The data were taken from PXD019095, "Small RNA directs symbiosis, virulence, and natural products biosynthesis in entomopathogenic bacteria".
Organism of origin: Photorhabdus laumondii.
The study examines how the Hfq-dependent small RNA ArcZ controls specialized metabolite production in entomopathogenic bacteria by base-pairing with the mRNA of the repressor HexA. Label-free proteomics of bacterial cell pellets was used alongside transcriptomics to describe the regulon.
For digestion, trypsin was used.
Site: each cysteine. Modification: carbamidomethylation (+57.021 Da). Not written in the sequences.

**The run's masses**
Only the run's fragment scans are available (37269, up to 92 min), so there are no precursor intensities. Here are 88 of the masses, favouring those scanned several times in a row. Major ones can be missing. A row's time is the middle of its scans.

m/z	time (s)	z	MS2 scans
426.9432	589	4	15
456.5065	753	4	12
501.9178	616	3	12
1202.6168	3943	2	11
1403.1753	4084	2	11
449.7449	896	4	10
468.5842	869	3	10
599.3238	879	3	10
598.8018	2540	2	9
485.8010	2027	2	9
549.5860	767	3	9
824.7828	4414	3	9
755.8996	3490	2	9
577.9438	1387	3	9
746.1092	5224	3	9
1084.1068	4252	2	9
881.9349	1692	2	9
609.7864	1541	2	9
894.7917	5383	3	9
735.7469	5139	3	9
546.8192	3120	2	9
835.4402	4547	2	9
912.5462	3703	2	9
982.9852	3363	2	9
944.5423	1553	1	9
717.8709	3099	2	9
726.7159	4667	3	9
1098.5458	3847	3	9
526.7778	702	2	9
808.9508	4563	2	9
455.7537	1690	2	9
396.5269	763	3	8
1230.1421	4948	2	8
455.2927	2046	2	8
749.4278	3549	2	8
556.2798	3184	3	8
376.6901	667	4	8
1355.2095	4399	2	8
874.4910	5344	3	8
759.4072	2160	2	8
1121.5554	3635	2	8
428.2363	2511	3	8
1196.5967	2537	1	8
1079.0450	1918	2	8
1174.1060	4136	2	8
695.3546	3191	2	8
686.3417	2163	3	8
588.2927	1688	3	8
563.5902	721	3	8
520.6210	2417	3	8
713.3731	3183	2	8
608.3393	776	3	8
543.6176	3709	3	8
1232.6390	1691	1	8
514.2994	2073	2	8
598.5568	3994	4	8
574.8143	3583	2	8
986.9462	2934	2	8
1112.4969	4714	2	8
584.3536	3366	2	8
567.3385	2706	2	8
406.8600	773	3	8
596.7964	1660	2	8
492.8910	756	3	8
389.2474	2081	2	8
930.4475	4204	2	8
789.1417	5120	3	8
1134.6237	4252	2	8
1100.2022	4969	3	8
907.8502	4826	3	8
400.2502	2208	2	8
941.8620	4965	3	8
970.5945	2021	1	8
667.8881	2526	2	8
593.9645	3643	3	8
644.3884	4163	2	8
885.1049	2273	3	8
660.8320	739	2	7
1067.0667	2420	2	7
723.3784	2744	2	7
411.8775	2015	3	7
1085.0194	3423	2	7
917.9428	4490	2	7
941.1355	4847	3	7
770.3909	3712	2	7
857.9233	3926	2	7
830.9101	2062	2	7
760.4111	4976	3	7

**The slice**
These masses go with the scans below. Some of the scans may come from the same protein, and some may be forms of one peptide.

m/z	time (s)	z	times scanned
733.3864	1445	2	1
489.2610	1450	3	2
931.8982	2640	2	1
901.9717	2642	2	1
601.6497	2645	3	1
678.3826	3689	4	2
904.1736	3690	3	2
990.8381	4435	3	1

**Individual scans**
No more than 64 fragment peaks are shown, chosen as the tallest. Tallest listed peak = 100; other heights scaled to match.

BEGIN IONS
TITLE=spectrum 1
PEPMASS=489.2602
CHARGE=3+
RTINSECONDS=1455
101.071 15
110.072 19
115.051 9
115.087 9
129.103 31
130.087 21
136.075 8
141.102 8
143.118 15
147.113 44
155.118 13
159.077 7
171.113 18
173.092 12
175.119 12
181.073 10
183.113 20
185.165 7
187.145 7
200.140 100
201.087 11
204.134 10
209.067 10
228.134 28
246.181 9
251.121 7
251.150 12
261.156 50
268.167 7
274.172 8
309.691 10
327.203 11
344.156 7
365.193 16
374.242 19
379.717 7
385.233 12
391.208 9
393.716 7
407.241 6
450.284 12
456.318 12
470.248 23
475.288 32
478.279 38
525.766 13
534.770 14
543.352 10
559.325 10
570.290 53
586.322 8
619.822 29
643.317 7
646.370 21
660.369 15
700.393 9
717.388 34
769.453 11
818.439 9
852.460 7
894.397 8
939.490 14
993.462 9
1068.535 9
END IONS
Labelled peaks:
- 147.11: y1
- 246.18: y2
- 456.32: y4
- 543.35: y5
- 852.46: y8
- 939.49: y9
- 470.25: y9++
- 1068.54: y10
- 534.77: y10++
- 570.29: y11++
- 619.82: y12++
- 228.13: b2
- 327.20: b3
- 129.10: y1-H2O
- 130.09: y1-NH3
- 525.77: y10-H2O++
- 200.14: a2
- 143.12: int VA-CO
- 171.11: int VA
- 173.09: int AE-CO
- 201.09: int AE
- 110.07: Imm-H
Candidate: NLVAESGDHSPLVK
Est. probability: 0.99
Source protein: LPS O-antigen length regulator (fepE, A0A6L9JRS9)

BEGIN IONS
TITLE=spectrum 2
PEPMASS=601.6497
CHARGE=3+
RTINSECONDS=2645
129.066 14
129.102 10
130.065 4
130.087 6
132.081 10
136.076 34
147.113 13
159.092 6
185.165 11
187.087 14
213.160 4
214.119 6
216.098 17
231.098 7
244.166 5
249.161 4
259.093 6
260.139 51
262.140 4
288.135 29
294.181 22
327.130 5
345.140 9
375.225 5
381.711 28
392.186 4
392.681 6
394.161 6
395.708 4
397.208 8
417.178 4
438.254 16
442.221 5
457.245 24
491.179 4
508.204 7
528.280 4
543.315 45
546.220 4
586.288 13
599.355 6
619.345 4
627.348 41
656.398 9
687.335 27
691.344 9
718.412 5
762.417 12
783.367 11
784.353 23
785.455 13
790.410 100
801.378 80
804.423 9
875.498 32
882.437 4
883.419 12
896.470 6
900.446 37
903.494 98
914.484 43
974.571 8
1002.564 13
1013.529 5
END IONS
Labelled peaks:
- 147.11: y1
- 294.18: y2
- 457.25: y3
- 586.29: y4
- 687.34: y5
- 801.38: y6
- 900.45: y7
- 1013.53: y8
- 213.16: b2
- 627.35: b5
- 790.41: b6
- 395.71: b6++
- 903.49: b7
- 1002.56: b8
- 129.10: y1-H2O
- 130.09: y1-NH3
- 783.37: y6-H2O
- 784.35: y6-NH3
- 392.19: y6-H2O++
- 392.68: y6-NH3++
- 882.44: y7-H2O
- 883.42: y7-NH3
- 185.17: a2
- 599.36: a5
- 762.42: a6
- 875.50: a7
- 974.57: a8
- 214.12: int VN
- 216.10: int NT
- 231.10: int TE
- 259.09: int EE
- 327.13: int NTE-H2O
- 345.14: int NTE
- 394.16: int TEY
- 508.20: int NTEY
- 528.28: int LREE
- 136.08: Imm-Y
Candidate: VLREEYLVNTEYFK
Est. probability: 0.99
Source protein: LPS O-antigen length regulator (fepE, A0A6L9JRS9)

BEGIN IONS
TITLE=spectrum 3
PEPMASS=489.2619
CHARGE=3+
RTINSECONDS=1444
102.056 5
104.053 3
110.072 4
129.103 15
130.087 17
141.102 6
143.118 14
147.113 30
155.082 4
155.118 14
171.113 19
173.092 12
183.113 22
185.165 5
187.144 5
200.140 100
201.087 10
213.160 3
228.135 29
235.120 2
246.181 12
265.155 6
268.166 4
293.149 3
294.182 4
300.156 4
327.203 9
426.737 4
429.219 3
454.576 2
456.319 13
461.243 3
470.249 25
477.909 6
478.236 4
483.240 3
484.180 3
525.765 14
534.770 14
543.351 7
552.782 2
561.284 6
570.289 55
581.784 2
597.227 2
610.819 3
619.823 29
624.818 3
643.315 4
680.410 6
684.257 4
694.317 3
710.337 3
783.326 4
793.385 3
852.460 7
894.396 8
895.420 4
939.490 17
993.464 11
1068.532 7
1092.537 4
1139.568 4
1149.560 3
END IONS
Same precursor as scan 1 and at about the same time. The peaks in common include that scan's y5, y8, y9, y9++, y10, y10++, y11++ and y12++.
Labelled peaks:
- 147.11: y1
- 246.18: y2
- 456.32: y4
- 543.35: y5
- 680.41: y6
- 852.46: y8
- 426.74: y8++
- 939.49: y9
- 470.25: y9++
- 1068.53: y10
- 534.77: y10++
- 1139.57: y11
- 570.29: y11++
- 619.82: y12++
- 228.14: b2
- 327.20: b3
- 129.10: y1-H2O
- 130.09: y1-NH3
- 461.24: y9-H2O++
- 525.77: y10-H2O++
- 561.28: y11-H2O++
- 200.14: a2
- 143.12: int VA-CO
- 171.11: int VA
- 173.09: int AE-CO
- 185.17: int LV-CO
- 201.09: int AE
- 213.16: int LV
- 300.16: int VAE
- 102.06: Imm-E
- 110.07: Imm-H
Candidate: NLVAESGDHSPLVK
Est. probability: 0.99
Source protein: LPS O-antigen length regulator (fepE, A0A6L9JRS9)

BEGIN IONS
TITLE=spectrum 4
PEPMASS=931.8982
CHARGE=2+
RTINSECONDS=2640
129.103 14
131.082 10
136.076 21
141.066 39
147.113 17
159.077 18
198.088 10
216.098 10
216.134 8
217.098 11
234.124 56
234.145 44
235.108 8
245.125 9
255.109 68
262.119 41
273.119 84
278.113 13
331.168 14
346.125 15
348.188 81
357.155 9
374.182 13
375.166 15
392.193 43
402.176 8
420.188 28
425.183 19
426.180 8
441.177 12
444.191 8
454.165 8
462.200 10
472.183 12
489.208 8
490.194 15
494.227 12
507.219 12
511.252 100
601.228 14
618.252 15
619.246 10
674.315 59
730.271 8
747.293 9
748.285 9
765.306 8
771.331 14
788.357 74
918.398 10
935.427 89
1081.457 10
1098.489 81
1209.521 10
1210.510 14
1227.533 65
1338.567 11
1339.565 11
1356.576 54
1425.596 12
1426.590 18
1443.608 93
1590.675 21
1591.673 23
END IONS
Labelled peaks:
- 147.11: y1
- 234.15: y2
- 348.19: y3
- 511.25: y4
- 674.32: y5
- 788.36: y6
- 935.43: y7
- 1098.49: y8
- 1227.53: y9
- 1356.58: y10
- 1443.61: y11
- 1590.68: y12
- 159.08: b2
- 273.12: b3
- 420.19: b4
- 507.22: b5
- 765.31: b7
- 129.10: y1-H2O
- 216.13: y2-H2O
- 494.23: y4-NH3
- 771.33: y6-NH3
- 918.40: y7-NH3
- 1081.46: y8-NH3
- 1209.52: y9-H2O
- 1210.51: y9-NH3
- 1338.57: y10-H2O
- 1425.60: y11-H2O
- 1426.59: y11-NH3
- 141.07: b2-H2O
- 255.11: b3-H2O
- 402.18: b4-H2O
- 489.21: b5-H2O
- 490.19: b5-NH3
- 618.25: b6-H2O
- 747.29: b7-H2O
- 748.29: b7-NH3
- 131.08: a2
- 245.13: a3
- 392.19: a4
- 198.09: int TN-H2O
- 216.10: int TN
- 217.10: int FS-H2O
- 234.12: int NF-CO
- 235.11: int FS
- 262.12: int NF
- 278.11: int NY
- 346.13: int SEE
- 425.18: int YFN
- 441.18: int NYY
- 136.08: Imm-Y
- 426.18: int YFN iso1
- 619.25: b6-H2O iso1
- 1339.57: y10-H2O iso1
- 1591.67: y12 iso1
Candidate: GTNFSEEYFNYYNSK
Est. probability: 0.99
Source protein: LPS O-antigen length regulator (fepE, A0A6L9JRS9)

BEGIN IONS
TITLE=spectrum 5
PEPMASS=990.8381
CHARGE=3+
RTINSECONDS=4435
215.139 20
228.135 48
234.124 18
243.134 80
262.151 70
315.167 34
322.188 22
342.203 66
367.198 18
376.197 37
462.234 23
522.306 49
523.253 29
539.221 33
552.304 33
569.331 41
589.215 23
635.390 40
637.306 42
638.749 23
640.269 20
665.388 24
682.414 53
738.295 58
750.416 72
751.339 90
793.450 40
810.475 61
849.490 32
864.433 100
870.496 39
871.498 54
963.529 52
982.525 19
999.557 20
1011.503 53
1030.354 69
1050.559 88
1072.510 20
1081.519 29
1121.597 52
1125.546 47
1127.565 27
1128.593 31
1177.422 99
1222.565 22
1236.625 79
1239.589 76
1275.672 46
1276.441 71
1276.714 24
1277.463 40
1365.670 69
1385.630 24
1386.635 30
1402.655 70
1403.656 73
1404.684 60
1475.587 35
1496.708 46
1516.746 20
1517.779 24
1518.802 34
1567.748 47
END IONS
Labelled peaks:
- 262.15: y2
- 376.20: y3
- 637.31: y5
- 864.43: y7
- 1011.50: y8
- 1125.55: y9
- 1239.59: y10
- 1402.66: y11
- 243.13: b2
- 342.20: b3
- 569.33: b5
- 682.41: b6
- 810.48: b7
- 1222.57: y10-NH3
- 1385.63: y11-NH3
- 1072.51: y19-NH3++
- 552.30: b5-NH3
- 665.39: b6-NH3
- 793.45: b7-NH3
- 215.14: a2
- 1386.64: y11-NH3 iso1
- 1403.66: y11 iso1
Candidate: LEVLNLQPSVTSSSLYNNFLNNFNSR
Est. probability: 0.99
Source protein: LPS O-antigen length regulator (fepE, A0A6L9JRS9)
Another precursor seems to contribute: HDGSAATCDDFVQAMEDASNVDLSLFR, charge 3, m/z 991.10; its peaks: y2 322.19, y4 522.31, b6 539.22, y5 635.39, b7 640.27, y6 750.42, y7 849.49, y8 963.53, b10 1030.35, y9 1050.56, y10 1121.60, b11 1177.42, y11 1236.63, y12 1365.67, b14 1475.59, y13 1496.71, y14 1567.75

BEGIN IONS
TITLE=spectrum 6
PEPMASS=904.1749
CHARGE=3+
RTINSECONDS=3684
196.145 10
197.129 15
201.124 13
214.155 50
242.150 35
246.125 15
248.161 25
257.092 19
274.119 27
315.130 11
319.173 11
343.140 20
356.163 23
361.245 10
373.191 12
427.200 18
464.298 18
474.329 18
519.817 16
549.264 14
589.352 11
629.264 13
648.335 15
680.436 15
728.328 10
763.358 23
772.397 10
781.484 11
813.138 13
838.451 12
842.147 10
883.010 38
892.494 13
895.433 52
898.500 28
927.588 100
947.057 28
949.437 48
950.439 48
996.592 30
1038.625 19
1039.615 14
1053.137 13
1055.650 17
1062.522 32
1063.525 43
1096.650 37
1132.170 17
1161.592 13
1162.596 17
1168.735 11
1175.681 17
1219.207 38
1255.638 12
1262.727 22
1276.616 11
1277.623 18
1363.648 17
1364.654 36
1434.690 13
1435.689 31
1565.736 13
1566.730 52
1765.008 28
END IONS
Labelled peaks:
- 248.16: y2
- 361.25: y3
- 474.33: y4
- 589.35: y5
- 927.59: y8
- 464.30: y8++
- 1055.65: y9
- 1168.74: y10
- 1765.01: y15
- 883.01: y15++
- 947.06: y16++
- 996.59: y17++
- 1053.14: y18++
- 1096.65: y19++
- 1132.17: y20++
- 1219.21: y22++
- 813.14: y22+++
- 1262.73: y23++
- 842.15: y23+++
- 274.12: b2
- 1038.63: y9-NH3
- 519.82: y9-NH3++
- 343.14: b3-H2O
- 246.13: a2
- 898.50: prec-NH3+++
- 201.12: int SI
- 214.16: int QL-CO
- 242.15: int QL
- 680.44: int PLKDIL
- 1039.62: y9-NH3 iso1
Candidate: WSSSASIVKPQLEEIQPLKDILTK
Est. probability: 0.99
Source protein: LPS O-antigen length regulator (fepE, A0A6L9JRS9)

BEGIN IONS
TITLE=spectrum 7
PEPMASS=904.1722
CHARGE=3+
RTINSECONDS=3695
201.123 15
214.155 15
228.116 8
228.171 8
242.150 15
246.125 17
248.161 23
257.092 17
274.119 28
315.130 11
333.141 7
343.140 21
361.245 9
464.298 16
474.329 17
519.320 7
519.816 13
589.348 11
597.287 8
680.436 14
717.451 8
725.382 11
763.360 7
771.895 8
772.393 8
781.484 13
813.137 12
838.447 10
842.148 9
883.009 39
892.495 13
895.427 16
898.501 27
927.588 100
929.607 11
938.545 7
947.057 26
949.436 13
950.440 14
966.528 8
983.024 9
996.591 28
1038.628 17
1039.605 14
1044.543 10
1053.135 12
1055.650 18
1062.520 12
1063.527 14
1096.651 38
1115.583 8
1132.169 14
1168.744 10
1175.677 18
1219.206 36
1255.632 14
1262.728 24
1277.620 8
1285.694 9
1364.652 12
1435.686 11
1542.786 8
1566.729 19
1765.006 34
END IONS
The same precursor as scan 6 and at about the same time. Shared peaks include that scan's y17++, y18++, y19++, y20++, y22++, y22+++, y23++ and y23+++.
Labelled peaks:
- 248.16: y2
- 361.25: y3
- 474.33: y4
- 717.45: y6
- 927.59: y8
- 464.30: y8++
- 1055.65: y9
- 1765.01: y15
- 883.01: y15++
- 947.06: y16++
- 996.59: y17++
- 1053.14: y18++
- 1096.65: y19++
- 1132.17: y20++
- 1219.21: y22++
- 813.14: y22+++
- 1262.73: y23++
- 842.15: y23+++
- 274.12: b2
- 1542.79: b14
- 771.90: b14++
- 1038.63: y9-NH3
- 519.32: y9-H2O++
- 519.82: y9-NH3++
- 938.55: y16-NH3++
- 343.14: b3-H2O
- 246.13: a2
- 898.50: prec-NH3+++
- 201.12: int SI
- 214.16: int QL-CO
- 228.17: int VK
- 242.15: int QL
- 333.14: int SSSA
- 597.29: int PQLEE
- 680.44: int PLKDIL
- 772.39: b14++ iso1
Candidate: WSSSASIVKPQLEEIQPLKDILTK
Est. probability: 0.99
Source protein: LPS O-antigen length regulator (fepE, A0A6L9JRS9)

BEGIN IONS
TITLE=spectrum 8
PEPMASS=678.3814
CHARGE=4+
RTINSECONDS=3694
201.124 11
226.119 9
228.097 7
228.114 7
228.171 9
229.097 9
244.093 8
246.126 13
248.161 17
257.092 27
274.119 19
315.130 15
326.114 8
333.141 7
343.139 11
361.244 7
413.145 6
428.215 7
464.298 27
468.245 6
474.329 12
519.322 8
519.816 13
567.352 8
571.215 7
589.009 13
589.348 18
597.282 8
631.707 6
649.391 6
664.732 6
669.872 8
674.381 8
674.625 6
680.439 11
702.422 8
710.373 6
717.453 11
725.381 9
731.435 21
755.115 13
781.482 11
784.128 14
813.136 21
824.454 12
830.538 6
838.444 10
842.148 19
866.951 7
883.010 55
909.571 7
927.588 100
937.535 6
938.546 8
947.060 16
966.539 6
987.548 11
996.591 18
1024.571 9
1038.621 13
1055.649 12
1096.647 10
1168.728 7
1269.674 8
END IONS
Same neutral mass as scan 7, at another charge and at about the same time. Recurring here: scan 7's y8++, y9, y15++, y16++, y17++, y19++, y22+++ and y23+++.
Labelled peaks:
- 248.16: y2
- 361.24: y3
- 474.33: y4
- 717.45: y6
- 830.54: y7
- 927.59: y8
- 464.30: y8++
- 1055.65: y9
- 1168.73: y10
- 649.39: y11++
- 883.01: y15++
- 589.01: y15+++
- 947.06: y16++
- 631.71: y16+++
- 996.59: y17++
- 664.73: y17+++
- 702.42: y18+++
- 1096.65: y19++
- 731.44: y19+++
- 755.12: y20+++
- 784.13: y21+++
- 813.14: y22+++
- 842.15: y23+++
- 274.12: b2
- 909.57: y8-H2O
- 1038.62: y9-NH3
- 519.32: y9-H2O++
- 519.82: y9-NH3++
- 938.55: y16-NH3++
- 343.14: b3-H2O
- 246.13: a2
- 201.12: int SI
- 226.12: int PQ
- 228.17: int VK
- 333.14: int SSSA
- 468.25: int PQLE
- 567.35: int PLKDI
- 597.28: int PQLEE
- 680.44: int PLKDIL
- 710.37: int PQLEEI
- 589.35: y15+++ iso1
Candidate: WSSSASIVKPQLEEIQPLKDILTK
Est. probability: 0.99
Source protein: LPS O-antigen length regulator (fepE, A0A6L9JRS9)

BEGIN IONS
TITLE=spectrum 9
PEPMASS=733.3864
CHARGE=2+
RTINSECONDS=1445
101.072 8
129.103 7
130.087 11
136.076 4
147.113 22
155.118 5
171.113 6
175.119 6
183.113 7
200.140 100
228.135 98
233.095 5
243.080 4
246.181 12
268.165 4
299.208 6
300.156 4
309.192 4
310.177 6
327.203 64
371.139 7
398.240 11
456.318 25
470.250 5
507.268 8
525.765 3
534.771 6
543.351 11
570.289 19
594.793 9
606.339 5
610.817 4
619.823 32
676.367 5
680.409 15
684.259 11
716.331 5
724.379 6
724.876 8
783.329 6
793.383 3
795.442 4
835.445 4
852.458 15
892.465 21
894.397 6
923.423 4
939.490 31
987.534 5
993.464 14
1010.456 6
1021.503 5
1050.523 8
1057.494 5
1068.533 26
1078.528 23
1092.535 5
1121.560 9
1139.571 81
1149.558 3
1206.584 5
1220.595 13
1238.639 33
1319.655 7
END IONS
Same neutral mass as scan 1, at another charge and at about the same time. Shared peaks include that scan's y5, y8, y9, y9++, y10, y10++, y11++ and y12++.
Labelled peaks:
- 147.11: y1
- 246.18: y2
- 456.32: y4
- 543.35: y5
- 680.41: y6
- 795.44: y7
- 852.46: y8
- 939.49: y9
- 470.25: y9++
- 1068.53: y10
- 534.77: y10++
- 1139.57: y11
- 570.29: y11++
- 1238.64: y12
- 619.82: y12++
- 676.37: y13++
- 228.14: b2
- 327.20: b3
- 398.24: b4
- 923.42: b9
- 1010.46: b10
- 1220.60: b12
- 1319.66: b13
- 129.10: y1-H2O
- 130.09: y1-NH3
- 1050.52: y10-H2O
- 525.77: y10-H2O++
- 1121.56: y11-H2O
- 309.19: b3-H2O
- 310.18: b3-NH3
- 200.14: a2
- 299.21: a3
- 724.38: prec-H2O++
- 724.88: prec-NH3++
- 171.11: int VA
- 300.16: int VAE
Candidate: NLVAESGDHSPLVK
Est. probability: 0.99
Source protein: LPS O-antigen length regulator (fepE, A0A6L9JRS9)

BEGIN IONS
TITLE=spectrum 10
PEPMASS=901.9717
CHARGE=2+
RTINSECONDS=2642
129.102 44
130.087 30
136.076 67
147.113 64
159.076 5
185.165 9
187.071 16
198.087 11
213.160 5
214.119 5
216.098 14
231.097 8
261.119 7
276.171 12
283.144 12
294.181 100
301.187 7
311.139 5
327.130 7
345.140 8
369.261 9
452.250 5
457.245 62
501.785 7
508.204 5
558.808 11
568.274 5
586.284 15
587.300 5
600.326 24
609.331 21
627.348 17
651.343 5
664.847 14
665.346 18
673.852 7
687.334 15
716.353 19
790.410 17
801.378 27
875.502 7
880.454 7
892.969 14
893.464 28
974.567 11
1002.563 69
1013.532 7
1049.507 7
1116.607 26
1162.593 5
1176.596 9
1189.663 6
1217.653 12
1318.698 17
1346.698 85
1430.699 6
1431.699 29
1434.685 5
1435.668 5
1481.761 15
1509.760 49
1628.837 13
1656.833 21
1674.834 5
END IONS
Same neutral mass as scan 2, in a different charge state and at about the same time. Shared peaks include that scan's b8, y1, y2, y3, y4, y5, y6 and y8.
Labelled peaks:
- 147.11: y1
- 294.18: y2
- 457.25: y3
- 586.28: y4
- 687.33: y5
- 801.38: y6
- 1013.53: y8
- 1176.60: y9
- 1434.69: y11
- 213.16: b2
- 369.26: b3
- 627.35: b5
- 790.41: b6
- 452.25: b7++
- 1002.56: b8
- 501.79: b8++
- 1116.61: b9
- 558.81: b9++
- 1217.65: b10
- 609.33: b10++
- 1346.70: b11
- 673.85: b11++
- 1509.76: b12
- 1656.83: b13
- 129.10: y1-H2O
- 130.09: y1-NH3
- 276.17: y2-H2O
- 568.27: y4-H2O
- 600.33: b10-H2O++
- 664.85: b11-H2O++
- 185.17: a2
- 974.57: a8
- 1189.66: a10
- 1318.70: a11
- 1481.76: a12
- 1628.84: a13
- 892.97: prec-H2O++
- 893.46: prec-NH3++
- 198.09: int NT-H2O
- 214.12: int VN
- 216.10: int NT
- 231.10: int TE
- 283.14: int YF-CO
- 311.14: int YF
- 327.13: int NTE-H2O
- 345.14: int NTE
- 508.20: int NTEY
- 136.08: Imm-Y
- 665.35: b11-H2O++ iso1
- 1435.67: y11 iso1
Candidate: VLREEYLVNTEYFK
Est. probability: 0.99
Source protein: LPS O-antigen length regulator (fepE, A0A6L9JRS9)

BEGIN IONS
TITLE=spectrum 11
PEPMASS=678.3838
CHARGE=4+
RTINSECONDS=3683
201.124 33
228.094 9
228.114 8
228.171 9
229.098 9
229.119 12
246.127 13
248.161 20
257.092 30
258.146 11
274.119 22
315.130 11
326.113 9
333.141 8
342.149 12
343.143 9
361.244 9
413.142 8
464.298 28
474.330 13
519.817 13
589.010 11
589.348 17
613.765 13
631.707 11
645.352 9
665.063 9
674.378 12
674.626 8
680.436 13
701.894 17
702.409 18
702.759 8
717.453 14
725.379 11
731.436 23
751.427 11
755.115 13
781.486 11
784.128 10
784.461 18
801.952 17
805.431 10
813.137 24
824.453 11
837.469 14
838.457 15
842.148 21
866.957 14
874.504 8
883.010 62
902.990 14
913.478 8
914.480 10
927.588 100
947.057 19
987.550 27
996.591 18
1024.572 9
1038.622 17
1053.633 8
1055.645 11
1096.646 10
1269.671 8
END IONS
The same neutral mass as scan 6, in a different charge state and at about the same time. The peaks in common include scan 6's y8++, y9, y15++, y16++, y17++, y19++, y22+++ and y23+++.
Labelled peaks:
- 248.16: y2
- 361.24: y3
- 474.33: y4
- 717.45: y6
- 927.59: y8
- 464.30: y8++
- 1055.65: y9
- 883.01: y15++
- 589.01: y15+++
- 947.06: y16++
- 631.71: y16+++
- 996.59: y17++
- 1096.65: y19++
- 731.44: y19+++
- 755.12: y20+++
- 784.13: y21+++
- 813.14: y22+++
- 842.15: y23+++
- 274.12: b2
- 1038.62: y9-NH3
- 519.82: y9-NH3++
- 874.50: y15-NH3++
- 343.14: b3-H2O
- 246.13: a2
- 201.12: int SI
- 228.17: int VK
- 229.12: int DI
- 333.14: int SSSA
- 680.44: int PLKDIL
- 589.35: y15+++ iso1
- 784.46: y21+++ iso1
Candidate: WSSSASIVKPQLEEIQPLKDILTK
Est. probability: 0.99
Source protein: LPS O-antigen length regulator (fepE, A0A6L9JRS9)

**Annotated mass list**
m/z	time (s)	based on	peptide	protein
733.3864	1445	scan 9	NLVAESGDHSPLVK	fepE
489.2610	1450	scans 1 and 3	NLVAESGDHSPLVK	fepE
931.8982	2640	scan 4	GTNFSEEYFNYYNSK	fepE
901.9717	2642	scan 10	VLREEYLVNTEYFK	fepE
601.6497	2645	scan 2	VLREEYLVNTEYFK	fepE
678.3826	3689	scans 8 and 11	WSSSASIVKPQLEEIQPLKDILTK	fepE
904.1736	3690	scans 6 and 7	WSSSASIVKPQLEEIQPLKDILTK	fepE
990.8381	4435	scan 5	LEVLNLQPSVTSSSLYNNFLNNFNSR	fepE

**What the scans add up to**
- Scans 1, 2, 3, 4, 5, 6, 7, 8, 9, 10 and 11: 5 peptides of LPS O-antigen length regulator (fepE, A0A6L9JRS9). These scans cover residues 8-22 and 65-142 of its 367 residues.